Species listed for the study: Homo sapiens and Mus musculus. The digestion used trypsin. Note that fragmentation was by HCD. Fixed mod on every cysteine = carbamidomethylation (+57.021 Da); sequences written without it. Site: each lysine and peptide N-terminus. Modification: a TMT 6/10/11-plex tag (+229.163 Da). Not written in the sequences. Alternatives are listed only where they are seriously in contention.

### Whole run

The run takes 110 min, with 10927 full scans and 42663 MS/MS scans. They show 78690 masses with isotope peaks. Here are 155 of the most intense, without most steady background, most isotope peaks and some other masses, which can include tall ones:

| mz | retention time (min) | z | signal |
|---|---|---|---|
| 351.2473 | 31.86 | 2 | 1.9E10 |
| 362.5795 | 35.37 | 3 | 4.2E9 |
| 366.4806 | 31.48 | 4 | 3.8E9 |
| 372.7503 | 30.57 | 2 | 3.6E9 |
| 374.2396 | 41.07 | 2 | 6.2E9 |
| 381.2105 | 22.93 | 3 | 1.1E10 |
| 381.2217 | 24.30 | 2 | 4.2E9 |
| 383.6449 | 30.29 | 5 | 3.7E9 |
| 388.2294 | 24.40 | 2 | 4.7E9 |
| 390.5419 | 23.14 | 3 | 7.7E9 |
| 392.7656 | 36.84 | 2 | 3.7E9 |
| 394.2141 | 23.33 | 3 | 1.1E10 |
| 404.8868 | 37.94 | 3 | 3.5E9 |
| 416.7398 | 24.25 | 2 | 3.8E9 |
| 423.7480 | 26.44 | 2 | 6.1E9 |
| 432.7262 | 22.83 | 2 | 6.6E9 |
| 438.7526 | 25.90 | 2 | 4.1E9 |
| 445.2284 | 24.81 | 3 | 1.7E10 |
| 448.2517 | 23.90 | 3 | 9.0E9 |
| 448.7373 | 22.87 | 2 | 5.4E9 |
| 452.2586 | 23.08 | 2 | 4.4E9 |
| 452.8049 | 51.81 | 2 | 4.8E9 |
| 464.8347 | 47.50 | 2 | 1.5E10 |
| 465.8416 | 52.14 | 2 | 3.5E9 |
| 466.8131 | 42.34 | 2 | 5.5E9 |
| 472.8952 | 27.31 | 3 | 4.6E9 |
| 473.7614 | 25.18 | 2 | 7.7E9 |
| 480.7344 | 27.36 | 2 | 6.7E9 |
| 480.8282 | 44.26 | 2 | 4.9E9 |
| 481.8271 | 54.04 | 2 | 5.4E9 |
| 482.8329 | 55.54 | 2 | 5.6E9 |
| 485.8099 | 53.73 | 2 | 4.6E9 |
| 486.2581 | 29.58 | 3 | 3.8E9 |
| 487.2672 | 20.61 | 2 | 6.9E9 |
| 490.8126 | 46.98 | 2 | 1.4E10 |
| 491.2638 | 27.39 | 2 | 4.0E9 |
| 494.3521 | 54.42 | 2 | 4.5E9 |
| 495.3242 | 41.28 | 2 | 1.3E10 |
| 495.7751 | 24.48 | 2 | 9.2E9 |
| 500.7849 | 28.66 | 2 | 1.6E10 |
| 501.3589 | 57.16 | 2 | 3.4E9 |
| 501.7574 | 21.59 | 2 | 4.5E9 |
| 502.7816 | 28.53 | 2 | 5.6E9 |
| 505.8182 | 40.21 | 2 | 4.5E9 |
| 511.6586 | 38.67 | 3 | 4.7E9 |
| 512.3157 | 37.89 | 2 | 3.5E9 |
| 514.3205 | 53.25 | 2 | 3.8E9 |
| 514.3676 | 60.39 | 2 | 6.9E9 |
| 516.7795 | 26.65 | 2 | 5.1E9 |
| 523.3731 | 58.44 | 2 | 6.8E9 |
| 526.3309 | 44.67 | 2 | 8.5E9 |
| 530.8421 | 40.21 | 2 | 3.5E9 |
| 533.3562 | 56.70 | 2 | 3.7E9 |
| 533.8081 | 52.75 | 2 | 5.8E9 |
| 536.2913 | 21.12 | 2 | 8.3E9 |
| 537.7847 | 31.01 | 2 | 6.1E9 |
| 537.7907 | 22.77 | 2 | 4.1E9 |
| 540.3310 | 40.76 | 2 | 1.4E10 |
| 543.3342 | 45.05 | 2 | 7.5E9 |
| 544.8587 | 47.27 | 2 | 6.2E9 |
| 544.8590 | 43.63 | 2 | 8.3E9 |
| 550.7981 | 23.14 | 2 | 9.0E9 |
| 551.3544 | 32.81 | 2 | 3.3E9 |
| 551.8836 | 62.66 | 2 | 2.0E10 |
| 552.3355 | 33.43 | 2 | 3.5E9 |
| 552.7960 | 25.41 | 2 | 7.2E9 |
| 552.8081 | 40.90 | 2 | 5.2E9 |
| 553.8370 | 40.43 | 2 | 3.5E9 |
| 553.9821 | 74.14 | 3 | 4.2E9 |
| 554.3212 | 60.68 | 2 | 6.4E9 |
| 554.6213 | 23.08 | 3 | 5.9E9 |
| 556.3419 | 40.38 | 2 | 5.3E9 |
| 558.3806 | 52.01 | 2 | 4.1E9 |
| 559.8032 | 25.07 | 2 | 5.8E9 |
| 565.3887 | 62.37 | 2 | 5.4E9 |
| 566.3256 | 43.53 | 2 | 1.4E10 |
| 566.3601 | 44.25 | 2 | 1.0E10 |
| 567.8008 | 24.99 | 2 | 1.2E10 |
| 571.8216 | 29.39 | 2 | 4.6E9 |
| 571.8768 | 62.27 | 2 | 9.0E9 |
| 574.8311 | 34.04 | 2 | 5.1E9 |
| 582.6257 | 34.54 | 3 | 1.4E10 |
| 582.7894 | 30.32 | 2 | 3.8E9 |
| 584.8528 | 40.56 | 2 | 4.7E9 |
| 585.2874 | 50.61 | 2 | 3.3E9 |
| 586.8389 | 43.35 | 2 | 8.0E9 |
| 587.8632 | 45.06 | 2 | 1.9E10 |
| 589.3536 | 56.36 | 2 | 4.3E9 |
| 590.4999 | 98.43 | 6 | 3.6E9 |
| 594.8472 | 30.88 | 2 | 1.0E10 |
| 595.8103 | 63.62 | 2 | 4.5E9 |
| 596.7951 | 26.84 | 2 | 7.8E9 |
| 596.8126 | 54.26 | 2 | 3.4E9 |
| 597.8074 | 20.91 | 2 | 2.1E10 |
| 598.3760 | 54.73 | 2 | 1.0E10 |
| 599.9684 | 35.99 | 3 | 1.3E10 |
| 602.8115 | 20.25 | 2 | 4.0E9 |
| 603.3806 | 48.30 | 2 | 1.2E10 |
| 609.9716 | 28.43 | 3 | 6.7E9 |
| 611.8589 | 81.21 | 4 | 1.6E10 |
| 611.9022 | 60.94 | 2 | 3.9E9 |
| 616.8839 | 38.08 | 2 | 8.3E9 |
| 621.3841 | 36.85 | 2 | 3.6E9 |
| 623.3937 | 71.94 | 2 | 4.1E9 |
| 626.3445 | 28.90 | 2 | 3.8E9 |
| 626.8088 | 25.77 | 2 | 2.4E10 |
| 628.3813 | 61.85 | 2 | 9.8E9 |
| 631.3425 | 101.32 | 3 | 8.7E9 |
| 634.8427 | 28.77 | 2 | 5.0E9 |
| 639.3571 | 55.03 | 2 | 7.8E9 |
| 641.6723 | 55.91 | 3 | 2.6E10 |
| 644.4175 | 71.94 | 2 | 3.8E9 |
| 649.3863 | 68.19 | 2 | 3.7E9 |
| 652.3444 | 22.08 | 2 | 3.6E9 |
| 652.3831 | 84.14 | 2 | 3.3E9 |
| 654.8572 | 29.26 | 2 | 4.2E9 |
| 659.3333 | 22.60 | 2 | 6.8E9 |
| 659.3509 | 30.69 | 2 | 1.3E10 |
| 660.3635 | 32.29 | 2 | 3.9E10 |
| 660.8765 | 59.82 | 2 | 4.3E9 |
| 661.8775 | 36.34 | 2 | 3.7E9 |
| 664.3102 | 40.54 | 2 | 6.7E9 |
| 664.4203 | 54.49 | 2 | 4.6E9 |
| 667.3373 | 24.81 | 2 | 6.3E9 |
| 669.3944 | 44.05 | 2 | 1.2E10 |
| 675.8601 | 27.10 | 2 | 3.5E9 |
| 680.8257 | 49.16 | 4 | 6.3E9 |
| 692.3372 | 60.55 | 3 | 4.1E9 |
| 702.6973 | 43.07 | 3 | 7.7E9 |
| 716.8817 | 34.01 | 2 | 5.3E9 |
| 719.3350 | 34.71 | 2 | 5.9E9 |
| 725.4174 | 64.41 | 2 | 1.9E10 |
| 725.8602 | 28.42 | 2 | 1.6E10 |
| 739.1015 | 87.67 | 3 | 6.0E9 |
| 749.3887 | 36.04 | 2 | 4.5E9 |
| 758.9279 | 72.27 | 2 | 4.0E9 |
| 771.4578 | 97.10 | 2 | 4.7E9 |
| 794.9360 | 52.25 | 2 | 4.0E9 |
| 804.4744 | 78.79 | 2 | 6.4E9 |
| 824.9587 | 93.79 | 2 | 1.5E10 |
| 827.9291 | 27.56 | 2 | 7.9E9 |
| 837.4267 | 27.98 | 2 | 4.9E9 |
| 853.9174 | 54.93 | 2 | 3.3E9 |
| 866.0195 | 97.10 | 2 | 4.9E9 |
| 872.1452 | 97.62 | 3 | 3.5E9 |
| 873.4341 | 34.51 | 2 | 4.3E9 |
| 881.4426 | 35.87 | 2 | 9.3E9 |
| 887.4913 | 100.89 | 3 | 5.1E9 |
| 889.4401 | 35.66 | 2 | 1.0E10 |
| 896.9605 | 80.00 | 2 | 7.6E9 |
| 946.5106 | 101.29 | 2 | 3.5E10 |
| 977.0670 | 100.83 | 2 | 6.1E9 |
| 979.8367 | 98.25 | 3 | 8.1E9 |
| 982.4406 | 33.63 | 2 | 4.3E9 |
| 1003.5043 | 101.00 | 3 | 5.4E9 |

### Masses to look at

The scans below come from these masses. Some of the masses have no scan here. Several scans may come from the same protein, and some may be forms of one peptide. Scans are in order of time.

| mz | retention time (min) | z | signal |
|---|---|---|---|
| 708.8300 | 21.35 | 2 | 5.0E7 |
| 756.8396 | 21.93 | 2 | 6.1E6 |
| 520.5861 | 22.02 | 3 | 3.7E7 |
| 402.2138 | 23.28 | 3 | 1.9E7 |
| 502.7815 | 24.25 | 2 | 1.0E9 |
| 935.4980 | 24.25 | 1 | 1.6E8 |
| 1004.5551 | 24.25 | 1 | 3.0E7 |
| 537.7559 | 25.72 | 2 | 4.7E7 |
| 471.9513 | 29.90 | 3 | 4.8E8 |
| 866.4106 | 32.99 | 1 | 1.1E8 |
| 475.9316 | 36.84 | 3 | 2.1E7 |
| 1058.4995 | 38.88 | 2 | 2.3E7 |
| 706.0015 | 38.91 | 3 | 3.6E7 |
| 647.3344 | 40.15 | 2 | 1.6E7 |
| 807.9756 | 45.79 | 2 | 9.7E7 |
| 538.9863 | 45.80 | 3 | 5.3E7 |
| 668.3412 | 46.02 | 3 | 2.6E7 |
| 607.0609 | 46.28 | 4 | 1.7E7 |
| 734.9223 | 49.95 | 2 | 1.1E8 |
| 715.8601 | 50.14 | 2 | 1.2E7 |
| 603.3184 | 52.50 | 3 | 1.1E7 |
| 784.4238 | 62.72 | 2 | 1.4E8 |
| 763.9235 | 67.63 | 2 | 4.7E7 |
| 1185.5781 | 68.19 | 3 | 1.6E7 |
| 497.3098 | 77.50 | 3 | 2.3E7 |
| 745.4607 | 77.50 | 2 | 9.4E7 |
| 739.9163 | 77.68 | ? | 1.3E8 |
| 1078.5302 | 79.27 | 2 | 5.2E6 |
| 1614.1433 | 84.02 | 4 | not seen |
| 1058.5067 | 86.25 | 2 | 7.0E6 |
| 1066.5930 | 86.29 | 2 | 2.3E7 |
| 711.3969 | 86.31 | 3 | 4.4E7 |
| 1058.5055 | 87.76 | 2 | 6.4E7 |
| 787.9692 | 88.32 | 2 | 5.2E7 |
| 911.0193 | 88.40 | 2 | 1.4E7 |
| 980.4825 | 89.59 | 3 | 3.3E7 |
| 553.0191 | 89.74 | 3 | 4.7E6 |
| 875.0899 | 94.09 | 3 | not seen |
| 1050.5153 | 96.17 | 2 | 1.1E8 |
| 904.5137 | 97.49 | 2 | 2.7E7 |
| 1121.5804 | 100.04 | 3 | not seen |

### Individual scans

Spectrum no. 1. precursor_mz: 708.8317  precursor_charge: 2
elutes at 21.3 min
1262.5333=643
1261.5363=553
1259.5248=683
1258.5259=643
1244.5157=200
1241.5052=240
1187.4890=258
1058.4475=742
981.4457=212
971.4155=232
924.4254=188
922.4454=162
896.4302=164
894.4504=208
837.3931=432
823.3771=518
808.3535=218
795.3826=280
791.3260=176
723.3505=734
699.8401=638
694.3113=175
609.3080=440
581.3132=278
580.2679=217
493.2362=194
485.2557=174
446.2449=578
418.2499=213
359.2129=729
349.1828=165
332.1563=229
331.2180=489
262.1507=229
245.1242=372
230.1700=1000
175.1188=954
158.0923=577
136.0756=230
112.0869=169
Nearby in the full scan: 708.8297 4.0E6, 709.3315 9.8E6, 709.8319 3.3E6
Explained peaks: y1 +R 175.1188, y2 +S 262.1507, y3 +S 349.1828, y5 +GS 493.2362, y6 +S 580.2679, y7 +N 694.3113, y8 +N 808.3535, y9 +Y 971.4155, y10 +S 1058.4475, b1 +E 359.2129, b2 +S 446.2449, b3 +Y 609.3080, b4 +N 723.3505, b5 +N 837.3931, b6 +S 924.4254, b7 +G 981.4457, y1-NH3 158.0923, y2-NH3 245.1242, y3-NH3 332.1563, y8-NH3 791.3260, a1 331.2180, a2 418.2499, a3 581.3132, a6 896.4302, imm. R-NH3 112.0869, imm. Y 136.0756, whole tag 230.1700
ID: ESYNNSGSSSR, probability 0.99

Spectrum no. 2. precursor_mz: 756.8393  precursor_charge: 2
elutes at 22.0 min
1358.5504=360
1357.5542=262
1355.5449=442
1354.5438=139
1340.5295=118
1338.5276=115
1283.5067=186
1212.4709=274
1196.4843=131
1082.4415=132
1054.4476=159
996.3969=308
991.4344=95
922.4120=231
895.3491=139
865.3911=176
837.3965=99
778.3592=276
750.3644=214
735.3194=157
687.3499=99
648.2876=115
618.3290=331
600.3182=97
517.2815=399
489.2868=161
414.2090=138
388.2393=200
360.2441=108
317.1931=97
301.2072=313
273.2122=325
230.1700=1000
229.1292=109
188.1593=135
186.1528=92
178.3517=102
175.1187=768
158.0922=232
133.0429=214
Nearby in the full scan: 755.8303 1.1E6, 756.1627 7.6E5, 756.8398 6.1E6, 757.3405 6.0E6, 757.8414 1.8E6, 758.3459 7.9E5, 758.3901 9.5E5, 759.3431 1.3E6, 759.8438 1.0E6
Explained peaks: y1 +R 175.1187, y3 +AA 317.1931, y6 +GCN 648.2876, y7 +S 735.3194, y8 +C 895.3491, y9 +T 996.3969, y11 +SE 1212.4709, b1 +A 301.2072, b2 +S 388.2393, b3 +E 517.2815, b4 +T 618.3290, b5 +C 778.3592, b6 +S 865.3911, b7 +G 922.4120, b8 +C 1082.4415, b9 +N 1196.4843, y1-NH3 158.0922, y2-NH3 229.1292, y4-NH3 414.2090, b4-H2O 600.3182, a1 273.2122, a2 360.2441, a3 489.2868, a5 750.3644, a6 837.3965, a8 1054.4476, imm. C(cam) 133.0429, whole tag 230.1700
ID: ASETCSGCNAAR, probability 0.99

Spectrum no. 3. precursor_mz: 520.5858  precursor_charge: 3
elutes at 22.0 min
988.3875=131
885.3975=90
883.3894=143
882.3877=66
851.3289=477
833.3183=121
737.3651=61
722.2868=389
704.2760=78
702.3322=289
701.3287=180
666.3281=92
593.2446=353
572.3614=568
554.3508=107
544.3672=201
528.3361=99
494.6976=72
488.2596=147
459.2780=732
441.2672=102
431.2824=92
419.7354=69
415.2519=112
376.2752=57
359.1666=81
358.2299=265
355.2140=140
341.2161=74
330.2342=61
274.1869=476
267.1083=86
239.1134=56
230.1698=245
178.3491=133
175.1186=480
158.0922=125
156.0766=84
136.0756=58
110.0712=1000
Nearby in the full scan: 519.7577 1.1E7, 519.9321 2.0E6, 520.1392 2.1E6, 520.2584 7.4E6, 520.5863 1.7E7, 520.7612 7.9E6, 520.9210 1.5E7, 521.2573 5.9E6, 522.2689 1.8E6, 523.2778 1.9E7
Explained peaks: y1 +R 175.1186, y5 593.2446, y6 +E 722.2868, y7 +E 851.3289, y8 +H 988.3875, y8++ 494.6976, b1 +Q 358.2299, b2 +T 459.2780, b3 +I 572.3614, b4++ +H 355.2140, b5++ +E 419.7354, y1-NH3 158.0922, y3-NH3 359.1666, y6-H2O 704.2760, y7-H2O 833.3183, b2-H2O 441.2672, b3-H2O 554.3508, a1 330.2342, a2 431.2824, a3 544.3672, int HE-CO 239.1134, int HE 267.1083, imm. H 110.0712, whole tag 230.1698
ID: QTIHEEGCNSR, probability 0.99

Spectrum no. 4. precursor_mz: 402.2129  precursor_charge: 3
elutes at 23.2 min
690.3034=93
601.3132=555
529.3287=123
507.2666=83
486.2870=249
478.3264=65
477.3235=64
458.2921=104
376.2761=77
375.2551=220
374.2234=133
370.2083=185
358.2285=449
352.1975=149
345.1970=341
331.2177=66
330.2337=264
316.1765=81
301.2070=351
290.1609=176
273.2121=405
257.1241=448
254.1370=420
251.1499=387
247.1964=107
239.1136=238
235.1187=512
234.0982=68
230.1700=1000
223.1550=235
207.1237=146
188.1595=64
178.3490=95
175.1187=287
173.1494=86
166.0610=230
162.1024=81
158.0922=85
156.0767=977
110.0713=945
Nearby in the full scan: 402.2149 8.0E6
Explained peaks: y1 +H 156.0767, y2 +T 257.1241, y3 +L 370.2083, y4 +H 507.2666, y4++ 254.1370, b1 +Q 358.2285, b2 +Q 486.2870, b3 +D 601.3132, y2-H2O 239.1136, y3-H2O 352.1975, a1 330.2337, a2 458.2921, int PH-CO 207.1237, int HL-CO 223.1550, int PH 235.1187, int HL 251.1499, imm. H 110.0713, whole tag 230.1700
ID: QQDPHLTH, probability 0.99

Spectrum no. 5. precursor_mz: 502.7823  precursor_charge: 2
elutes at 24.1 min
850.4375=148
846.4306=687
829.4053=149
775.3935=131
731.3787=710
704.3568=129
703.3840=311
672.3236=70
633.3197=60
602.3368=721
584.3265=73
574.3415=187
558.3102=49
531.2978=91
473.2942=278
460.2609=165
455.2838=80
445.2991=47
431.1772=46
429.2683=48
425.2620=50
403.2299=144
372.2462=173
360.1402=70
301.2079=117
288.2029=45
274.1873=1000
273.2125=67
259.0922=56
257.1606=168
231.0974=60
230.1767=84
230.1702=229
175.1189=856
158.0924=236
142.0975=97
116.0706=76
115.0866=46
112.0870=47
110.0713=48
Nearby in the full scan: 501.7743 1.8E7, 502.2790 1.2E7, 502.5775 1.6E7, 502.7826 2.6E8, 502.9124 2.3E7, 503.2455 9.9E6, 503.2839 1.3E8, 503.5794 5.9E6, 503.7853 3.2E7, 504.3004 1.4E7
Explained peaks: y1 +R 175.1189, y3 +LD 403.2299, y5 +TE 633.3197, y6 +A 704.3568, b1 +A 301.2079, b2 +A 372.2462, b3 +T 473.2942, b4 +E 602.3368, y1-NH3 158.0924, b3-H2O 455.2838, b4-H2O 584.3265, a1 273.2125, a3 445.2991, a4 574.3415, imm. R-NH3 112.0870, whole tag 230.1702
ID: AATELDR, probability 0.95

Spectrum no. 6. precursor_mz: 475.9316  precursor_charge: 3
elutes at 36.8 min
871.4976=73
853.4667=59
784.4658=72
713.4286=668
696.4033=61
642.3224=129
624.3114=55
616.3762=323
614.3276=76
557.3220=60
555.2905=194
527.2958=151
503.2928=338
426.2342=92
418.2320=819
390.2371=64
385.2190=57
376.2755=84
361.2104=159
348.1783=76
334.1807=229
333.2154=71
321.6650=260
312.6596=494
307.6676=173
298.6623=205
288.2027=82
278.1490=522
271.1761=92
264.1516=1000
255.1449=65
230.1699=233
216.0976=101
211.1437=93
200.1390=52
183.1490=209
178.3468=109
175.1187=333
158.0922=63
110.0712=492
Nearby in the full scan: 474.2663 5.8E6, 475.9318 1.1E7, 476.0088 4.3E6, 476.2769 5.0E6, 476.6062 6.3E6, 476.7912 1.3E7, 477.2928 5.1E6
Explained peaks: y1 +R 175.1187, y2 +I 288.2027, y4 +TN 503.2928, y5 +L 616.3762, y6 +P 713.4286, y7 +A 784.4658, y8 +S 871.4976, b1 +M 361.2104, b2 +G 418.2320, b3 +H 555.2905, b3++ 278.1490, b4 +S 642.3224, b4++ 321.6650, y1-NH3 158.0922, y2-NH3 271.1761, y3-NH3 385.2190, y6-NH3 696.4033, b4-H2O 624.3114, b4-H2O++ 312.6596, b5-H2O++ 348.1783, a1 333.2154, a2 390.2371, a3 527.2958, a4 614.3276, int PL-CO 183.1490, int PL 211.1437, int TN 216.0976, int PLTN 426.2342, imm. H 110.0712, whole tag 230.1699
ID: MGHSAPLTNIR, probability 0.99

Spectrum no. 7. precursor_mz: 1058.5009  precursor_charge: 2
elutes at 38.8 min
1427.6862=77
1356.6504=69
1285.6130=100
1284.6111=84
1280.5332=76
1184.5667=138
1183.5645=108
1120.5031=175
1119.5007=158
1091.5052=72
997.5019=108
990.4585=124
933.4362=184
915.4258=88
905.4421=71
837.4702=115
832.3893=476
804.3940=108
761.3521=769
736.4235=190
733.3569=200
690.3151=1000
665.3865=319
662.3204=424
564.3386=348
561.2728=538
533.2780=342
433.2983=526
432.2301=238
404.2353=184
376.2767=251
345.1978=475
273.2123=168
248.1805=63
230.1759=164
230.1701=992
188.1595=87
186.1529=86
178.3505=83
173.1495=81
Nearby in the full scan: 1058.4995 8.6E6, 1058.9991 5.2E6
Explained peaks: y1 +K 376.2767, y2 +G 433.2983, y3 +M 564.3386, y4 +T 665.3865, y5 +A 736.4235, y6 +T 837.4702, y7 +C 997.5019, y9 +GE 1183.5645, y10 +T 1284.6111, b1 +D 345.1978, b2 +S 432.2301, b3 +E 561.2728, b4 +E 690.3151, b5 +A 761.3521, b6 +A 832.3893, b7 +T 933.4362, b8 +G 990.4585, b9 +E 1119.5007, b7-H2O 915.4258, a2 404.2353, a3 533.2780, a4 662.3204, a5 733.3569, a6 804.3940, a7 905.4421, a9 1091.5052, whole tag 230.1701, b9 isotope 1120.5031, y9 isotope 1184.5667, y10 isotope 1285.6130
ID: DSEEAATGECTATMGK, probability 0.99

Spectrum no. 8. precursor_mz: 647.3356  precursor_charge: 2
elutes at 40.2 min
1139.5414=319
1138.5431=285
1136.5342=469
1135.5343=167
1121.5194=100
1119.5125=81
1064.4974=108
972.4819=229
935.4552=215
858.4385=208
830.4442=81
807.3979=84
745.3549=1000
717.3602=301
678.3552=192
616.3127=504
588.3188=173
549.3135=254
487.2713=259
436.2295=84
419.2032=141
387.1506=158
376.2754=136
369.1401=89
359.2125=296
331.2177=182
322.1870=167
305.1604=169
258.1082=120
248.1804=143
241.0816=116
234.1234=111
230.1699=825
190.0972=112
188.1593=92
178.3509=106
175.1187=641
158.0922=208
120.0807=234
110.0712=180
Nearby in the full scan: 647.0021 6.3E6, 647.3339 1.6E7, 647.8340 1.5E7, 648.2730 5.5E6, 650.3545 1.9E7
Explained peaks: y1 +R 175.1187, y2 +F 322.1870, y3 +N 436.2295, y4 +I 549.3135, y5 +E 678.3552, y6 +E 807.3979, y7 +Q 935.4552, b1 +E 359.2125, b2 +Q 487.2713, b3 +E 616.3127, b4 +E 745.3549, b5 +I 858.4385, b6 +N 972.4819, y1-NH3 158.0922, y2-NH3 305.1604, y3-NH3 419.2032, a1 331.2177, a3 588.3188, a4 717.3602, a5 830.4442, int QE 258.1082, int QEE-H2O 369.1401, int QEE 387.1506, imm. F 120.0807, whole tag 230.1699
ID: EQEEINFR, probability 0.99

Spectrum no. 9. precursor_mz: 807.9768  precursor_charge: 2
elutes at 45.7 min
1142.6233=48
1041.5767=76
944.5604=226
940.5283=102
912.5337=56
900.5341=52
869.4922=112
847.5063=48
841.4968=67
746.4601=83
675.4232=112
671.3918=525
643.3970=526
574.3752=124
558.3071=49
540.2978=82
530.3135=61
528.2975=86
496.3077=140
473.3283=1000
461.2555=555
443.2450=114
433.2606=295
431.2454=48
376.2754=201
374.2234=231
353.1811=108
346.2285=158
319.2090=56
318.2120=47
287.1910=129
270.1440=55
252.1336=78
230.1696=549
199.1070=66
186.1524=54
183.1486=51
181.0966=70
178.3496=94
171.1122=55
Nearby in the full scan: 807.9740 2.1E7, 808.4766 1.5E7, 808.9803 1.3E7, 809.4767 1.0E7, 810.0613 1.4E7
Explained peaks: y1 +K 376.2754, y2 +P 473.3283, y3 +T 574.3752, y4 +T 675.4232, y5 +A 746.4601, y6 +T 847.5063, y7 +P 944.5604, b1 +G 287.1910, b2 +S 374.2234, b3 +S 461.2555, b4 +P 558.3071, b5 +L 671.3918, b7 +PT 869.4922, b8 +A 940.5283, b9 +T 1041.5767, b10 +T 1142.6233, b3-H2O 443.2450, b4-H2O 540.2978, a2 346.2285, a3 433.2606, a4 530.3135, a5 643.3970, a7 841.4968, a8 912.5337, int PT-CO 171.1122, int PT-H2O 181.0966, int PT 199.1070, int PTA-H2O 252.1336, int PTA 270.1440, whole tag 230.1696
ID: GSSPLPTATTPK, probability 0.99

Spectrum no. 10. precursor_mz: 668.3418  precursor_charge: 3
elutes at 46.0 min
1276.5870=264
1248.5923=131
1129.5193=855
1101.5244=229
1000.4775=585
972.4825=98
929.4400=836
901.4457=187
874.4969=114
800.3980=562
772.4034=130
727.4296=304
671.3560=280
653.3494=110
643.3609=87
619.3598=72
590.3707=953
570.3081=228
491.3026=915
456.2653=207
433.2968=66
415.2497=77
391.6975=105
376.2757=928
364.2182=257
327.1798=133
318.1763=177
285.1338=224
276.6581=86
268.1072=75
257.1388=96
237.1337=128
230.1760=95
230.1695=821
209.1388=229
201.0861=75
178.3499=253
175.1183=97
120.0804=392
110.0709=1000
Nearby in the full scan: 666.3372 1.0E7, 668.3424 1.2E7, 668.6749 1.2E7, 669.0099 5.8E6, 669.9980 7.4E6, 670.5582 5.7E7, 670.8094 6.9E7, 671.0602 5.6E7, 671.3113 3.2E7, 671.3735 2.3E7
Explained peaks: y1 +K 376.2757, y2 +D 491.3026, y3 +V 590.3707, y4 +H 727.4296, y4++ 364.2182, y5 +F 874.4969, b2 +PE 456.2653, b3 +N 570.3081, b4 +T 671.3560, b5 +E 800.3980, b6 +E 929.4400, b7 +A 1000.4775, b8 +E 1129.5193, b9 +F 1276.5870, b4-H2O 653.3494, a4 643.3609, a5 772.4034, a6 901.4457, a7 972.4825, a8 1101.5244, a9 1248.5923, int EA 201.0861, int HV-CO 209.1388, int HV 237.1337, int FH-CO 257.1388, int FH 285.1338, imm. H 110.0709, imm. F 120.0804, whole tag 230.1695
ID: PENTEEAEFHVDK, probability 0.99

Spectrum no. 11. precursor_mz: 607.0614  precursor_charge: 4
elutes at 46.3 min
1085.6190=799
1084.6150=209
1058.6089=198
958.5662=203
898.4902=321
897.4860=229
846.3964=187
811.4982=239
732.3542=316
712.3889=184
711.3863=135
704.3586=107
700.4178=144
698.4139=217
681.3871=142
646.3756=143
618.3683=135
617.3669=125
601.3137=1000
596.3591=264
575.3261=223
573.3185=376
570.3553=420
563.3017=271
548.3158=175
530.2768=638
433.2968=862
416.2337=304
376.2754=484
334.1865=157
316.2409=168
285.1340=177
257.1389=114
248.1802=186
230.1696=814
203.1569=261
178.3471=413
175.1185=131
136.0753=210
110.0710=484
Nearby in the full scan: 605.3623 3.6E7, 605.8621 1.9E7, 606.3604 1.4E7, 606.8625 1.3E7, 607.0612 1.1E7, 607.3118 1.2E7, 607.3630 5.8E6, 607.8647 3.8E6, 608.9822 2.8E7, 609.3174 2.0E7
Explained peaks: y1 +K 376.2754, y2 +G 433.2968, y3 +H 570.3553, y4 +Q 698.4139, y5 +I 811.4982, y6 +F 958.5662, y7++ +H 548.3158, y9++ +PV 646.3756, b2 +AD 416.2337, b3 +N 530.2768, b4 +A 601.3137, b5 +M 732.3542, b6 +N 846.3964, y4-NH3 681.3871, a4 573.3185, a5 704.3586, int HF-CO 257.1389, int HF 285.1340, int PVH 334.1865, imm. H 110.0710, whole tag 230.1696
ID: ADNAMNQCPVHFIQHGK, probability 0.99

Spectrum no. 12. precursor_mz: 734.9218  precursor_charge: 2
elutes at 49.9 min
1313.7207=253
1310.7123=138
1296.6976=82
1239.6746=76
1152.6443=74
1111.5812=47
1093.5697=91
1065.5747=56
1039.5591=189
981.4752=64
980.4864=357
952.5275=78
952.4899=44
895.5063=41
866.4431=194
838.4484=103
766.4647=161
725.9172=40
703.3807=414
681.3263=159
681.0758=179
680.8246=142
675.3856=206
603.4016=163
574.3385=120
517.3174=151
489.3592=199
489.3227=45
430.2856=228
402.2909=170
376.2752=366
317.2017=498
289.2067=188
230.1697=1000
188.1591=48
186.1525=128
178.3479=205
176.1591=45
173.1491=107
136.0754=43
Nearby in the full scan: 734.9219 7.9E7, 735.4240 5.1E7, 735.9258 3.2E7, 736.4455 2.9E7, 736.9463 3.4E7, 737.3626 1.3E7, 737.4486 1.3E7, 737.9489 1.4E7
Explained peaks: y1 +K 376.2752, y2 +L 489.3592, y3 +N 603.4016, y4 +Y 766.4647, y5 +E 895.5063, y6 +G 952.5275, y7 +S 1039.5591, y8 +I 1152.6443, b1 +S 317.2017, b2 +I 430.2856, b3 +S 517.3174, b4 +G 574.3385, b5 +E 703.3807, b6 +Y 866.4431, b7 +N 980.4864, b8 +L 1093.5697, a1 289.2067, a2 402.2909, a3 489.3227, a5 675.3856, a6 838.4484, a7 952.4899, a8 1065.5747, parent-H2O++ 725.9172, imm. Y 136.0754, whole tag 230.1697
ID: SISGEYNLK, probability 0.99

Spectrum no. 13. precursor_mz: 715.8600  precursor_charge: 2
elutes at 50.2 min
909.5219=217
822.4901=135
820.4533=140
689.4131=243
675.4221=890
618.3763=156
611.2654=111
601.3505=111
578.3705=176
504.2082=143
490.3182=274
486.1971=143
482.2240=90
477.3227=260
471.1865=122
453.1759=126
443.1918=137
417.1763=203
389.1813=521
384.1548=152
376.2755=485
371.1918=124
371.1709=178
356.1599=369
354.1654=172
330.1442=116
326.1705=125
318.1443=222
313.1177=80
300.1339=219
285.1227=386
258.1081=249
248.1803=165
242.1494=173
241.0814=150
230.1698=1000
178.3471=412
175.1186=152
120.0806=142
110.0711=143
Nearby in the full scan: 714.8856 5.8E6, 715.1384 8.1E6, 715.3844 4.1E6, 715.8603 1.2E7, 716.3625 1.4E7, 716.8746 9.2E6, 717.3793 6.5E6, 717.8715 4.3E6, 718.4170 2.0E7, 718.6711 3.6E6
Explained peaks: -
ID: no reliable match

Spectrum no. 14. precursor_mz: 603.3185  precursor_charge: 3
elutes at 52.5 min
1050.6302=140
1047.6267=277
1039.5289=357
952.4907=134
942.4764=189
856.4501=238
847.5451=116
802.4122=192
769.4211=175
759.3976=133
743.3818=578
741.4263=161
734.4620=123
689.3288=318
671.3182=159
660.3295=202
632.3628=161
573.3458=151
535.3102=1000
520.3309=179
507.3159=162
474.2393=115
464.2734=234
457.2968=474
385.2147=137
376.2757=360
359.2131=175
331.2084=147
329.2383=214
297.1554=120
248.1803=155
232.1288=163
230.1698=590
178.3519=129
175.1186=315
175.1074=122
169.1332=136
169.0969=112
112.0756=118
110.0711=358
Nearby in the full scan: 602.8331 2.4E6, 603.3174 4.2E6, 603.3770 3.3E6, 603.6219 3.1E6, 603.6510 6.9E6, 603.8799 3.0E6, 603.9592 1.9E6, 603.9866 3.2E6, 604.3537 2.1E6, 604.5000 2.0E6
Explained peaks: y1 +R 175.1186, y3 +GV 331.2084, y6 +PWE 743.3818, y8 +AQ 942.4764, y9 +P 1039.5289, b2 +FS 464.2734, b3 +A 535.3102, b4 +P 632.3628, b5 +H 769.4211, b5++ 385.2147, a3 507.3159, a5 741.4263, int AP 169.0969, int PAQ 297.1554, imm. H 110.0711, whole tag 230.1698
ID: FSAPHPAQPWEGVR, probability 0.99

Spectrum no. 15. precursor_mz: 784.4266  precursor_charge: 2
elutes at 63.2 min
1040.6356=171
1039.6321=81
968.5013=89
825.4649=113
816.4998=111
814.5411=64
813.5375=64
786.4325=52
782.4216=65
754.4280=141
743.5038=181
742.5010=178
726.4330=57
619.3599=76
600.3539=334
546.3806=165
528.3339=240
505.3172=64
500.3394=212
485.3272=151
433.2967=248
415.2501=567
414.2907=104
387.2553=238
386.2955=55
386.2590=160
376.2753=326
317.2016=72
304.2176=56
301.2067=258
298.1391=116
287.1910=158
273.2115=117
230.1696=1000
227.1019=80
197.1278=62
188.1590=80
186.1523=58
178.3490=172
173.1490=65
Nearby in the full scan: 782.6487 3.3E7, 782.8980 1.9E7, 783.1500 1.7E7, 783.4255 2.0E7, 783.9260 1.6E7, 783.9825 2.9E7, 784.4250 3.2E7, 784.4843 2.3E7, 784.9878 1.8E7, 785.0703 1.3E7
Explained peaks: y1 +K 376.2753, y2 +E 505.3172, y3 +N 619.3599, y4 +Y 782.4216, y5 +W 968.5013, b1 +A 301.2067, b2 +I 414.2907, b3 +A 485.3272, b4 +D 600.3539, b5 +W 786.4325, a1 273.2115, a2 386.2955, whole tag 230.1696
ID: AIADWYNEK, probability 0.99
Likely co-fragmented peptide: GQLPEAPVIGK [z=2] - b2 415.2501, y2 433.2967, b3 528.3339, y3 546.3806, y5 742.5010, b5 754.4280, y6 813.5375, b6 825.4649, y8 1039.6321

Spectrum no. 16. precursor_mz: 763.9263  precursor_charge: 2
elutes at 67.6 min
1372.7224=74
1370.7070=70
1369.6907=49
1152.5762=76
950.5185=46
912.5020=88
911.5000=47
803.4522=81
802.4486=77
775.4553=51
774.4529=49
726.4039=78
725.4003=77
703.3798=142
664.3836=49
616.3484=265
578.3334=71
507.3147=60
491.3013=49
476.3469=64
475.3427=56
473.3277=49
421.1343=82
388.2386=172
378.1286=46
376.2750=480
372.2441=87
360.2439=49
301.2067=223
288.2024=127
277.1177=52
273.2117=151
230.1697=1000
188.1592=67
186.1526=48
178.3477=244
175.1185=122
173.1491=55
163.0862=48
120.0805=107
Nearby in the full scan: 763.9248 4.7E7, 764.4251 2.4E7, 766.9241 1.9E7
Explained peaks: y1 +K 376.2750, y2 +D 491.3013, y3 +S 578.3334, y4 +F 725.4003, y6 +SV 911.5000, b1 +A 301.2067, b2 +S 388.2386, b4 +LD 616.3484, b5 +S 703.3798, b6 +V 802.4486, a1 273.2117, a2 360.2439, a3 473.3277, a6 774.4529, imm. F 120.0805, whole tag 230.1697
ID: ASLDSVFSDK, probability 0.99

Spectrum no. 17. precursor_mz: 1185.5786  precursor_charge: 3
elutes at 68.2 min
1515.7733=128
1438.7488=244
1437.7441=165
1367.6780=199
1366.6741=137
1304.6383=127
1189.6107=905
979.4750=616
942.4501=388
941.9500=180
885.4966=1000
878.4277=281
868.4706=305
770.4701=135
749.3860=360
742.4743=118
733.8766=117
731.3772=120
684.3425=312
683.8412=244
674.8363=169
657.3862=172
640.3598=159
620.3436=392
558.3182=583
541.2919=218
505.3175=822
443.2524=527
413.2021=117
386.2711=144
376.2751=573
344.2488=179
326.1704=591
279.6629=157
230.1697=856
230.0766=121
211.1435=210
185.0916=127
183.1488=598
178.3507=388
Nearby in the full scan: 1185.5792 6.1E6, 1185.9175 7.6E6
Explained peaks: y1 +K 376.2751, y2 +E 505.3175, y3 +D 620.3436, y4 +E 749.3860, y5 +E 878.4277, y6 +T 979.4750, y8 +PI 1189.6107, y9 +D 1304.6383, b1 +R 386.2711, b3 +GD 558.3182, b3++ 279.6629, b4 +V 657.3862, b5 +I 770.4701, b6 +D 885.4966, b6++ 443.2524, b11 1366.6741, b11++ 683.8412, b16++ 941.9500, y4-H2O 731.3772, y15-H2O++ 942.4501, b3-NH3 541.2919, b4-NH3 640.3598, b6-NH3 868.4706, b11-H2O++ 674.8363, a5 742.4743, int PL-CO 183.1488, int SP 185.0916, int PL 211.1435, int ND 230.0766, int PLD 326.1704, int SPLD 413.2021, whole tag 230.1697, b11++ isotope 684.3425, b11 isotope 1367.6780
ID: RGDVIDYSSSGVSTNDASPLDPITEEDEK, probability 0.99

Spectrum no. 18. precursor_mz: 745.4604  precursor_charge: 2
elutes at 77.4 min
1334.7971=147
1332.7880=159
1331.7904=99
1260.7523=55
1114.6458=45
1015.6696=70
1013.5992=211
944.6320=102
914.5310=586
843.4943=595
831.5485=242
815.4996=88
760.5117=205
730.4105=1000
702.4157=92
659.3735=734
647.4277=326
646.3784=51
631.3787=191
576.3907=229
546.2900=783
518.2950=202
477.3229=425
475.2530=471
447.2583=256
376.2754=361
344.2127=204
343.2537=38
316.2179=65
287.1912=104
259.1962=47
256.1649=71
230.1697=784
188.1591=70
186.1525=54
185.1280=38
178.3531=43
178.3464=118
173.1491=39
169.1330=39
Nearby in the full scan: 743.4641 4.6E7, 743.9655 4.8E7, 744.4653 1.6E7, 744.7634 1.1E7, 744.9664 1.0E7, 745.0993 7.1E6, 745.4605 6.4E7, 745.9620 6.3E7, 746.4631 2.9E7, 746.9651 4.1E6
Explained peaks: y1 +K 376.2754, y2 +T 477.3229, y3 +V 576.3907, y4 +A 647.4277, y5 +L 760.5117, y6 +A 831.5485, y7 +L 944.6320, y8 +A 1015.6696, b1 +G 287.1912, b2 +G 344.2127, b3 +M 475.2530, b4 +A 546.2900, b5 +L 659.3735, b6 +A 730.4105, b7 +L 843.4943, b8 +A 914.5310, b9 +V 1013.5992, b10 +T 1114.6458, a1 259.1962, a2 316.2179, a3 447.2583, a4 518.2950, a5 631.3787, a6 702.4157, a7 815.4996, int AL 185.1280, int ALA 256.1649, whole tag 230.1697
ID: GGMALALAVTK, probability 0.99

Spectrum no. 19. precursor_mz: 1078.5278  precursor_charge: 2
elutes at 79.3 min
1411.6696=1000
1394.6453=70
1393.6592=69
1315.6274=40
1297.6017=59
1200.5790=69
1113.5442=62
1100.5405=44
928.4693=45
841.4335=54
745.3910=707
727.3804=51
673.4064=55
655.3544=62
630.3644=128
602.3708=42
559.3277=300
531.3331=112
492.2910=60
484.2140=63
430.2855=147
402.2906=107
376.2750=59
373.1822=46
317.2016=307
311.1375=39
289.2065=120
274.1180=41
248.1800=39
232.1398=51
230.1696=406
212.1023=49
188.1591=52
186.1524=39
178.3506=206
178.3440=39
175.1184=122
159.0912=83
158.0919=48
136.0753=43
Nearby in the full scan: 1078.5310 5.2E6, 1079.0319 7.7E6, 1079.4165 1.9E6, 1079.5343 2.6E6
Explained peaks: y1 +R 175.1184, y2 +G 232.1398, y4 +FL 492.2910, y5 +Y 655.3544, y6 +W 841.4335, y7 +S 928.4693, y9 +GQ 1113.5442, y10 +S 1200.5790, y12 +PN 1411.6696, b1 +S 317.2016, b2 +L 430.2855, b3 +E 559.3277, b4 +A 630.3644, b5 +D 745.3910, b9 1100.5405, b11 +QS 1315.6274, y1-NH3 158.0919, y12-H2O 1393.6592, y12-NH3 1394.6453, b5-H2O 727.3804, a1 289.2065, a2 402.2906, a3 531.3331, a4 602.3708, int PN 212.1023, int SW 274.1180, int YF 311.1375, int PNSGQ 484.2140, imm. Y 136.0753, imm. W 159.0912, whole tag 230.1696
ID: SLEADPNSGQSWYFLGR, probability 0.99

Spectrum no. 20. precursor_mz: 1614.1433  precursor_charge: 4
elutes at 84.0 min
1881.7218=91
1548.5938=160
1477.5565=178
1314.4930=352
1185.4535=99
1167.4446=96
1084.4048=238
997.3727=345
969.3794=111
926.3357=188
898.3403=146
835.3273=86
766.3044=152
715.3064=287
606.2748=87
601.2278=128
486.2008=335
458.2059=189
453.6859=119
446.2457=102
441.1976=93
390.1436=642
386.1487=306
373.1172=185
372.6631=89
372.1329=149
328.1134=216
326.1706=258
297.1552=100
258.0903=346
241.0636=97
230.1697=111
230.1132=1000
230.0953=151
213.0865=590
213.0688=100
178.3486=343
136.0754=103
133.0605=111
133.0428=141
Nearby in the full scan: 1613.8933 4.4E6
Explained peaks: -
ID: no confident match

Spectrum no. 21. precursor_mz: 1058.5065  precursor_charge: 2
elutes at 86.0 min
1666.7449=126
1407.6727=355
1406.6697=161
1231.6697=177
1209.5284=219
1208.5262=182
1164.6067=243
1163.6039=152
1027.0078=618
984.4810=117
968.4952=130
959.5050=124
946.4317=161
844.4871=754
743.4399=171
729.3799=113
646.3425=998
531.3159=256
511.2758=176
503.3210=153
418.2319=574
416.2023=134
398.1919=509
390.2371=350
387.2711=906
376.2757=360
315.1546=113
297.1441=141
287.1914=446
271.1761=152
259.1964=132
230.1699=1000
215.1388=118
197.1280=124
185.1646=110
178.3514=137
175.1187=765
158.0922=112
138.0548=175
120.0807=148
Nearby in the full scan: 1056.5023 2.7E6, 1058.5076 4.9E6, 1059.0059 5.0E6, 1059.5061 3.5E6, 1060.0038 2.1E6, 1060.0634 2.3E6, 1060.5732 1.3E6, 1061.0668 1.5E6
Explained peaks: y1 +R 175.1187, y3 +VI 387.2711, y7 743.4399, y8 +T 844.4871, y11 +GFD 1163.6039, b1 +G 287.1914, b2 +M 418.2319, b3 +L 531.3159, b4 +D 646.3425, y1-NH3 158.0922, y2-NH3 271.1761, y13-CH4SO 1406.6697, b5-CH4SO 729.3799, b7-CH4SO 946.4317, b9-CH4SO 1208.5262, a1 259.1964, a2 390.2371, a3 503.3210, imm. F 120.0807, whole tag 230.1699, b9-CH4SO isotope 1209.5284
ID: GMLDM(ox)CGFDTGALDVIR, probability 0.99

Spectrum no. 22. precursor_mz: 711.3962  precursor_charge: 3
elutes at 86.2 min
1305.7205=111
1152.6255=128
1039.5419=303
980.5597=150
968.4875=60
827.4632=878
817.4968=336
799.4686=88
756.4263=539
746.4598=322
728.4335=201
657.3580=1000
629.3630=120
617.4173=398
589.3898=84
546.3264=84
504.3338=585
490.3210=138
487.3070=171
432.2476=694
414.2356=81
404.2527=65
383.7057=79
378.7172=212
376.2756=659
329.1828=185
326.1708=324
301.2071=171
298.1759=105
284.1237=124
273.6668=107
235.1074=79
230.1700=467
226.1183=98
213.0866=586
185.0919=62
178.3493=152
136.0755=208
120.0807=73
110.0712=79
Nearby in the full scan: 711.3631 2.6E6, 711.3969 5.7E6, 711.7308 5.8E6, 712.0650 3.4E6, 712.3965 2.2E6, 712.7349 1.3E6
Explained peaks: y1 +K 376.2756, y2 +Q 504.3338, y3 +L 617.4173, y4 +E 746.4598, y5 +A 817.4968, y6 +Y 980.5597, y9 +PDL 1305.7205, b1 +A 301.2071, b2 +M 432.2476, b4 +PQ 657.3580, b5 +V 756.4263, b6 +A 827.4632, b8 +PD 1039.5419, b9 +L 1152.6255, y2-NH3 487.3070, b2-H2O 414.2356, a2 404.2527, a4 629.3630, a5 728.4335, a6 799.4686, int PD-CO 185.0919, int PD 213.0866, int PQ 226.1183, int YA 235.1074, int APD 284.1237, int PDL 326.1708, imm. Y 136.0755, whole tag 230.1700
ID: AMPQVAPDLYAELQK, probability 0.99

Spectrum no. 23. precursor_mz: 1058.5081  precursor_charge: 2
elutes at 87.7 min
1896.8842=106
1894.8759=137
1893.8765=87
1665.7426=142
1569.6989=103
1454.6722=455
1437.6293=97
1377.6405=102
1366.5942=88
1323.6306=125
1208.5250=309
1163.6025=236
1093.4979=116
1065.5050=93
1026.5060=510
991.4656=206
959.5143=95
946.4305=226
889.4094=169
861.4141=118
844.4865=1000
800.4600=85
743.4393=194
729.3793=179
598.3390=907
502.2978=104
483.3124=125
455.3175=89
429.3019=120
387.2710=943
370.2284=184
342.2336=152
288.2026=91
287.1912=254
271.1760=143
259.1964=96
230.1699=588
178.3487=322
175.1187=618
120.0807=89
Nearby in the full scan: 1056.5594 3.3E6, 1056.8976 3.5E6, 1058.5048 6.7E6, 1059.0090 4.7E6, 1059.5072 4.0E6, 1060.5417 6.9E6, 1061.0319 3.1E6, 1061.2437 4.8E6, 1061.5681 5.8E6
The same precursor as scan 21, but 2 min later. A modification may sit on another residue here, which would move the fragments between the two sites. Recurring here: that scan's b1, y1, y3, y7, y8 and y11.
Explained peaks: y1 +R 175.1187, y2 +I 288.2026, y3 +V 387.2710, y4 +D 502.2978, y7 +GAL 743.4393, y8 +T 844.4865, y9 +D 959.5143, y11 +GF 1163.6025, y12 +C 1323.6306, y13 +M 1454.6722, y14 +D 1569.6989, b1 +G 287.1912, y2-NH3 271.1760, b2-CH4SO 370.2284, b3-CH4SO 483.3124, b4-CH4SO 598.3390, b5-CH4SO 729.3793, b6-CH4SO 889.4094, b7-CH4SO 946.4305, b8-CH4SO 1093.4979, b9-CH4SO 1208.5250, b11-CH4SO 1366.5942, b12-CH4SO 1437.6293, b14-CH4SO 1665.7426, a1 259.1964, parent-CH4SO++ 1026.5060, imm. F 120.0807, whole tag 230.1699
ID: GM(ox)LDMCGFDTGALDVIR, probability 0.99

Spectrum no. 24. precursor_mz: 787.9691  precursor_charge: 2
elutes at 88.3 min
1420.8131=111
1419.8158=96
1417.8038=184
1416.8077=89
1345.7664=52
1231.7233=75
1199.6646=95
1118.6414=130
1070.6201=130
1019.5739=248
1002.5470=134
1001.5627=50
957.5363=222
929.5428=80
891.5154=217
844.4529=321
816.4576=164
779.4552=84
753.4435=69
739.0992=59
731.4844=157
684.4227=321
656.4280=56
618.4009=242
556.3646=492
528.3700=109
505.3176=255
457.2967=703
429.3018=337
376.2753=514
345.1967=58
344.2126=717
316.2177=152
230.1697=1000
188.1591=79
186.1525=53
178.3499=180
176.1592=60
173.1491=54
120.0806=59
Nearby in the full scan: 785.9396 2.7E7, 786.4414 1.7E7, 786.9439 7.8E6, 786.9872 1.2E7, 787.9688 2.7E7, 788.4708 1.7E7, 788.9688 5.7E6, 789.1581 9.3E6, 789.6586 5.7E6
Explained peaks: y1 +K 376.2753, y2 +E 505.3176, y3 +L 618.4009, y4 +L 731.4844, y5 +C 891.5154, y6 +Q 1019.5739, y7 +V 1118.6414, y8 +L 1231.7233, b1 +N 344.2126, b2 +L 457.2967, b3 +V 556.3646, b4 +Q 684.4227, b5 +C 844.4529, b6 +L 957.5363, b7 +L 1070.6201, b8 +E 1199.6646, y6-H2O 1001.5627, y6-NH3 1002.5470, a1 316.2177, a2 429.3018, a3 528.3700, a4 656.4280, a5 816.4576, a6 929.5428, parent-NH3++ 779.4552, whole tag 230.1697
ID: NLVQCLLEK, probability 0.99

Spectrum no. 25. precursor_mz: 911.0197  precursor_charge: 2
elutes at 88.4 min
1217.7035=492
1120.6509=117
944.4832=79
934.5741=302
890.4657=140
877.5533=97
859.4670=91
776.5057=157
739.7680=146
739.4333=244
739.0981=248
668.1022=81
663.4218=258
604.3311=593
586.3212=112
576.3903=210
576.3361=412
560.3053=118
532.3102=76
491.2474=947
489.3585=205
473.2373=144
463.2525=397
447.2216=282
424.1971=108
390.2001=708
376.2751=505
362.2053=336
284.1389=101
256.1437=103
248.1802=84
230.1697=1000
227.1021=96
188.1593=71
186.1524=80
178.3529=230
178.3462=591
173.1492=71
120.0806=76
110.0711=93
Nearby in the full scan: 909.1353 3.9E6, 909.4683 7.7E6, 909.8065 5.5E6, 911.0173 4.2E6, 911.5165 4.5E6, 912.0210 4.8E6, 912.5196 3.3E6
Explained peaks: y1 +K 376.2751, y2 +L 489.3585, y3 +S 576.3903, y4 +S 663.4218, y5 +L 776.5057, y6 +T 877.5533, y7 +G 934.5741, y8 +W 1120.6509, y9 +P 1217.7035, b1 +C 390.2001, b2 +T 491.2474, b3 +L 604.3311, b6 +PWG 944.4832, b2-H2O 473.2373, b3-H2O 586.3212, a1 362.2053, a2 463.2525, a3 576.3361, int PW-CO 256.1437, int PW 284.1389, whole tag 230.1697
ID: CTLPWGTLSSLK, probability 0.99

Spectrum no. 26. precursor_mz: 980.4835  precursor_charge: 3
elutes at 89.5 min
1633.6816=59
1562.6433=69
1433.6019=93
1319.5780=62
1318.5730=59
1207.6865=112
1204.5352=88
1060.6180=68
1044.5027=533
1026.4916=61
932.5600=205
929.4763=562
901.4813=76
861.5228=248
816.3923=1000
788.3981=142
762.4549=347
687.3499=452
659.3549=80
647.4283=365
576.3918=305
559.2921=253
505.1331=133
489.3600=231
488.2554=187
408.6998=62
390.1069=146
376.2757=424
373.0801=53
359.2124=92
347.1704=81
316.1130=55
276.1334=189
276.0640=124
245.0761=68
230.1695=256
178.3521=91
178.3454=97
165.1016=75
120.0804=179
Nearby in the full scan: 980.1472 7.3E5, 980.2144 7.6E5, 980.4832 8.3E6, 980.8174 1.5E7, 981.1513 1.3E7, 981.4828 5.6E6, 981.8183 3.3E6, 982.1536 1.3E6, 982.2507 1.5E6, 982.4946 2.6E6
Explained peaks: y1 +K 376.2757, y2 +L 489.3600, y3 +S 576.3918, y4 +A 647.4283, y5 +D 762.4549, y6 +V 861.5228, y7 +A 932.5600, y8 +Q 1060.6180, y9 +F 1207.6865, b1 +E 359.2124, b2 +E 488.2554, b3 +A 559.2921, b4 +Q 687.3499, b5 +E 816.3923, b6 +I 929.4763, b7 +D 1044.5027, b8 +C 1204.5352, b9 +N 1318.5730, b10 +D 1433.6019, b11 +E 1562.6433, b12 +A 1633.6816, b7-H2O 1026.4916, a4 659.3549, a5 788.3981, a6 901.4813, int DE 245.0761, int DC 276.0640, int FQ 276.1334, int DEA 316.1130, int FQA 347.1704, int DCN 390.1069, int DCND 505.1331, imm. F 120.0804, whole tag 230.1695, b9 isotope 1319.5780
ID: EEAQEIDCNDEAVFQAVDASLK, probability 0.99

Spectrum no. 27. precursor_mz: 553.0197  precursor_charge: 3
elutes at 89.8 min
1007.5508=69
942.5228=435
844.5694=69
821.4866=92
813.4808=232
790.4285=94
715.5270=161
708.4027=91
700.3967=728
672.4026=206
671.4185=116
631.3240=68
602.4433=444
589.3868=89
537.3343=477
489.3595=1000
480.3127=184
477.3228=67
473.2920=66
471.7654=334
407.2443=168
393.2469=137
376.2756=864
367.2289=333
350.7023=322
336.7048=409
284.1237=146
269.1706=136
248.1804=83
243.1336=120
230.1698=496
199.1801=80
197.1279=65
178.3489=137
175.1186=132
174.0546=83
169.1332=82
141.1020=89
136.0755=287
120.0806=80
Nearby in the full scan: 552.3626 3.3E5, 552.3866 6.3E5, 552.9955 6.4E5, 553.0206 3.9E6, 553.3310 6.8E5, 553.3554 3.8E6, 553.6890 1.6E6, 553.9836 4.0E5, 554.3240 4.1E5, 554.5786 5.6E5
Explained peaks: y1 +K 376.2756, y2 +L 489.3595, y3 +L 602.4433, y4 +L 715.5270, y5 +E 844.5694, b1 +H 367.2289, b2 +I 480.3127, b3 +G 537.3343, b3++ 269.1706, b4 +Y 700.3967, b4++ 350.7023, b5 +L 813.4808, b5++ 407.2443, b6 +E 942.5228, b6++ 471.7654, a4 672.4026, int LE 243.1336, imm. Y 136.0755, whole tag 230.1698
ID: HIGYLELLLK, probability 0.99

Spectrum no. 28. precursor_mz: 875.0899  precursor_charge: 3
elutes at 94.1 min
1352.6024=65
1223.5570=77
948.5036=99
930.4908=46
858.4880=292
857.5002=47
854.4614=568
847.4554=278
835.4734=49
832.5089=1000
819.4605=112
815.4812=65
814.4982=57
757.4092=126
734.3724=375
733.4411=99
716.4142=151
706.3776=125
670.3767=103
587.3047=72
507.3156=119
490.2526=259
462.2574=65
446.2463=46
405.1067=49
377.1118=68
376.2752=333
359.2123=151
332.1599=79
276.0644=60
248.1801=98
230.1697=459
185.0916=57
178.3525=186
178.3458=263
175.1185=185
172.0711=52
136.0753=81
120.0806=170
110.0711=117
Explained peaks: y1 +K 376.2752, y2 +M 507.3156, y3 +Y 670.3767, y4 +S 757.4092, y5 +P 854.4614, b1 +E 359.2123, b2 +M 490.2526, b3 +P 587.3047, b4 +F 734.3724, b5 +I 847.4554, b6 +T 948.5036, b8 +CD 1223.5570, b9 +E 1352.6024, b6-H2O 930.4908, a2 462.2574, a4 706.3776, a5 819.4605, int NG 172.0711, int PS 185.0916, int CD 276.0644, int TCD 377.1118, int CDE 405.1067, imm. F 120.0806, imm. Y 136.0753, whole tag 230.1697
ID: EMPFITCDEFNGVPSYMK, probability 0.99

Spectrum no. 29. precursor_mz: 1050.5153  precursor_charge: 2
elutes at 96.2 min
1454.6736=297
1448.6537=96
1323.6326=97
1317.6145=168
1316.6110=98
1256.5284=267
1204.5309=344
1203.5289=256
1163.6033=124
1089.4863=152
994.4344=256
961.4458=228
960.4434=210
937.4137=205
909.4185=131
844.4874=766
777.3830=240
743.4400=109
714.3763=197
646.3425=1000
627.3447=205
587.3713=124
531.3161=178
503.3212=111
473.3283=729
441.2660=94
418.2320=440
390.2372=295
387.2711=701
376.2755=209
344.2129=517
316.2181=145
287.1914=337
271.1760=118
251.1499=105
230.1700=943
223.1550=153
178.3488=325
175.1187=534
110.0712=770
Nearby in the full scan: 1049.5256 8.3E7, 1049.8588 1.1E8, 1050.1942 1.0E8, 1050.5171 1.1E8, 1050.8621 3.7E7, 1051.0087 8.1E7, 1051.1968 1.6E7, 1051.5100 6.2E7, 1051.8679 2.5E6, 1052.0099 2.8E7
Against scan 21, this peptide measures about 15.98 Da lighter. The peaks in common include scan 21's b2, b3, b4, y1, y3, y7, y8 and y11.
Explained peaks: y1 +R 175.1187, y3 +VI 387.2711, y7 743.4400, y8 +T 844.4874, y11 +GFD 1163.6033, y12 +C 1323.6326, y13 +M 1454.6736, b1 +G 287.1914, b2 +M 418.2320, b3 +L 531.3161, b4 +D 646.3425, b5 +M 777.3830, b6 +C 937.4137, b7 +G 994.4344, b9 +FD 1256.5284, y2-NH3 271.1760, a2 390.2372, a3 503.3212, a6 909.4185, whole tag 230.1700
ID: GMLDMCGFDTGALDVIR, probability 0.90

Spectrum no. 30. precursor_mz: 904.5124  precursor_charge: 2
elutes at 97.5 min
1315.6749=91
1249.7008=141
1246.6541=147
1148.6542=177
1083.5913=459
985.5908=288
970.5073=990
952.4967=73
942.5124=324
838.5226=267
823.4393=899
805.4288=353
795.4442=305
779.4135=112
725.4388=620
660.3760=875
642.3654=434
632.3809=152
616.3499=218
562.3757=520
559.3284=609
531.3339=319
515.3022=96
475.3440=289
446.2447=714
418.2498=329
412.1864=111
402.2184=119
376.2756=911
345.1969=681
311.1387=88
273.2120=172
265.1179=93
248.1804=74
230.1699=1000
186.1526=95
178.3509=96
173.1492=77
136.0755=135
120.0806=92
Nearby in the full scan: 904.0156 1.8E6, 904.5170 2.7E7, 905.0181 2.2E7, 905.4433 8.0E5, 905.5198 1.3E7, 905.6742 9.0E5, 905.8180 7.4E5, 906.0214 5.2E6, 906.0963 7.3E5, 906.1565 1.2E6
Explained peaks: y1 +K 376.2756, y2 +V 475.3440, y3 +S 562.3757, y4 +Y 725.4388, y5 +I 838.5226, y6 +F 985.5908, y7 +Y 1148.6542, y8 +T 1249.7008, b1 +D 345.1969, b2 +T 446.2447, b3 +L 559.3284, b4 +T 660.3760, b5 +Y 823.4393, b6 +F 970.5073, b7 +I 1083.5913, b8 +Y 1246.6541, y8-H2O++ 616.3499, b4-H2O 642.3654, b5-H2O 805.4288, b6-H2O 952.4967, b9-H2O 1315.6749, a2 418.2498, a3 531.3339, a4 632.3809, a5 795.4442, a6 942.5124, int TY 265.1179, int YF 311.1387, int TYF 412.1864, imm. F 120.0806, imm. Y 136.0755, whole tag 230.1699
ID: DTLTYFIYSVK, probability 0.99

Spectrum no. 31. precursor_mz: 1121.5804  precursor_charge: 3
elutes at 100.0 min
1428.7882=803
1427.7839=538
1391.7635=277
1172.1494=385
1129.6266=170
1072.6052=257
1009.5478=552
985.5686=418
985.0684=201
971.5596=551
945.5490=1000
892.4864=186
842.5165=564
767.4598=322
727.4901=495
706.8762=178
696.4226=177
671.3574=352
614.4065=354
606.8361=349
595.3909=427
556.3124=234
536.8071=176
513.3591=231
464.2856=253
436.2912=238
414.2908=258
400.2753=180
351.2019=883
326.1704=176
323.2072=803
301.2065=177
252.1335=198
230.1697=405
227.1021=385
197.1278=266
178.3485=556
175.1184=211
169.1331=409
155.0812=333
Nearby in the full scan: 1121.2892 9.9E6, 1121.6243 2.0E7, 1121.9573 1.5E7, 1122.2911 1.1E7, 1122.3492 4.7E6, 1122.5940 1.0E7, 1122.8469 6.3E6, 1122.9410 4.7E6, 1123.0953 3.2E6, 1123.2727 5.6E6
Explained peaks: y1 +R 175.1184, y5 595.3909, b1 +A 301.2065, b2 +V 400.2753, b3 +L 513.3591, b4 +T 614.4065, b5 +I 727.4901, b6 +D 842.5165, b7 +E 971.5596, b8 +T 1072.6052, b9 +G 1129.6266, y9-CH4SO 1009.5478, whole tag 230.1697
ID: AVLTIDETGTEAAAATVFEAVPM(ox)SM(ox)PPILR, probability 0.90

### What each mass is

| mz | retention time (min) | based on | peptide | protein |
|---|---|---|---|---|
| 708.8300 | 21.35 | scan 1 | ESYNNSGSSSR | AFF4 |
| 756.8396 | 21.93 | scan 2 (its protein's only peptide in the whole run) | ASETCSGCNAAR | CBFA2T3 (rests on one peptide) |
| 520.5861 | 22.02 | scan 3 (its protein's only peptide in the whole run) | QTIHEEGCNSR | GREM1 (rests on one peptide) |
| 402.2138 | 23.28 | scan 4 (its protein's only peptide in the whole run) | QQDPHLTH | LENG1 (rests on one peptide) |
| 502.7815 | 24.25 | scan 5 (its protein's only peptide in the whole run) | AATELDR | RADX (rests on one peptide) |
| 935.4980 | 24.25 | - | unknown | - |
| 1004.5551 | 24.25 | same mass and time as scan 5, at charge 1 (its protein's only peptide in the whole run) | AATELDR | RADX (rests on one peptide) |
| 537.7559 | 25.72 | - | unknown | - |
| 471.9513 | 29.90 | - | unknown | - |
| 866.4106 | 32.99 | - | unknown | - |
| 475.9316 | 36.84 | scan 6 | MGHSAPLTNIR | WDR36 |
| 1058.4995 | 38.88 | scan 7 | DSEEAATGECTATMGK | Kng2 |
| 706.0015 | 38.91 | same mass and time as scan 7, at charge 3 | DSEEAATGECTATMGK | Kng2 |
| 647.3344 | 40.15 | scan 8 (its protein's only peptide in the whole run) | EQEEINFR | RAB11FIP4 (rests on one peptide) |
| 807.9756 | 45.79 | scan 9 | GSSPLPTATTPK | MSTO1 |
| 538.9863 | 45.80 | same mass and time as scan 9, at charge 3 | GSSPLPTATTPK | MSTO1 |
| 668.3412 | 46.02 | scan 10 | PENTEEAEFHVDK | Serpina1b |
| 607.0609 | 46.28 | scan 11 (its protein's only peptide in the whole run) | ADNAMNQCPVHFIQHGK | ATP11A (rests on one peptide) |
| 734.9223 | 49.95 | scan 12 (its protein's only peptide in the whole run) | SISGEYNLK | Serpina1c (or a close relative) (rests on one peptide) |
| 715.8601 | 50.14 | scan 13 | unknown | - |
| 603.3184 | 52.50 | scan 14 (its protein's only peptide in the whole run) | FSAPHPAQPWEGVR | CES3 (rests on one peptide) |
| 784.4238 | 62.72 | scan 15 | AIADWYNEK | RO60 |
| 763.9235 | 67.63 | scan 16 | ASLDSVFSDK | RSBN1L |
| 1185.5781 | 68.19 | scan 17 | RGDVIDYSSSGVSTNDASPLDPITEEDEK | KIDINS220 |
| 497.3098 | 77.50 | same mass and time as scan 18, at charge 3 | GGMALALAVTK | RO60 |
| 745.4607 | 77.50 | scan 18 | GGMALALAVTK | RO60 |
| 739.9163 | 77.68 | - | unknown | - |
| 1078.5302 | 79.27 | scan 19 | SLEADPNSGQSWYFLGR | KDM6A (or a close relative) |
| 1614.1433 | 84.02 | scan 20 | unknown | - |
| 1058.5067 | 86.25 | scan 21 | GMLDM(ox)CGFDTGALDVIR | RO60 |
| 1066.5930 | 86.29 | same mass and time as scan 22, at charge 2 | AMPQVAPDLYAELQK | ARMT1 |
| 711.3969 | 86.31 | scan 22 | AMPQVAPDLYAELQK | ARMT1 |
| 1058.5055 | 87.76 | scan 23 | GM(ox)LDMCGFDTGALDVIR | RO60 |
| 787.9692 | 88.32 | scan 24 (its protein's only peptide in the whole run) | NLVQCLLEK | MTERF4 (rests on one peptide) |
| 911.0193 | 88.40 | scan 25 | CTLPWGTLSSLK | RSBN1L |
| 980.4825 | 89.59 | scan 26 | EEAQEIDCNDEAVFQAVDASLK | Kng2 |
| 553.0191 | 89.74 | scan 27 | HIGYLELLLK | KIDINS220 |
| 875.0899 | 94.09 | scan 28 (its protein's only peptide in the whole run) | EMPFITCDEFNGVPSYMK | SKA1 (rests on one peptide) |
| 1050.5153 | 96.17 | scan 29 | GMLDMCGFDTGALDVIR | RO60 |
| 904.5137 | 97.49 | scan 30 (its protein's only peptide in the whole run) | DTLTYFIYSVK | SAP30 (rests on one peptide) |
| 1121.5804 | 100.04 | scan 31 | AVLTIDETGTEAAAATVFEAVPM(ox)SM(ox)PPILR | Serpina1b |

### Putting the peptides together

- Scans 7 and 26: 2 peptides of HMW kininogen-II (Kng2, Q6S9I3, Mus musculus). These scans cover residues 21-42 and 98-113 of its 644 residues.
- Scans 10 and 31: 2 peptides of Alpha-1-antitrypsin 1-2 (Serpina1b, P22599, Mus musculus). These scans cover residues 218-230 and 355-384 of its 413 residues.
- Scans 15, 18, 21, 23 and 29: 3 peptides of RNA-binding protein RO60 (RO60, P10155). These scans cover residues 151-170 and 515-531 of its 538 residues.
- Scans 16 and 25: 2 peptides of Lysine-specific demethylase RSBN1L (RSBN1L, Q6PCB5). These scans cover residues 495-506 and 733-742 of its 846 residues.
- Scans 17 and 27: 2 peptides of Kinase D-interacting substrate of 220 kDa (KIDINS220, Q9ULH0). These scans cover residues 567-576 and 1454-1482 of its 1771 residues.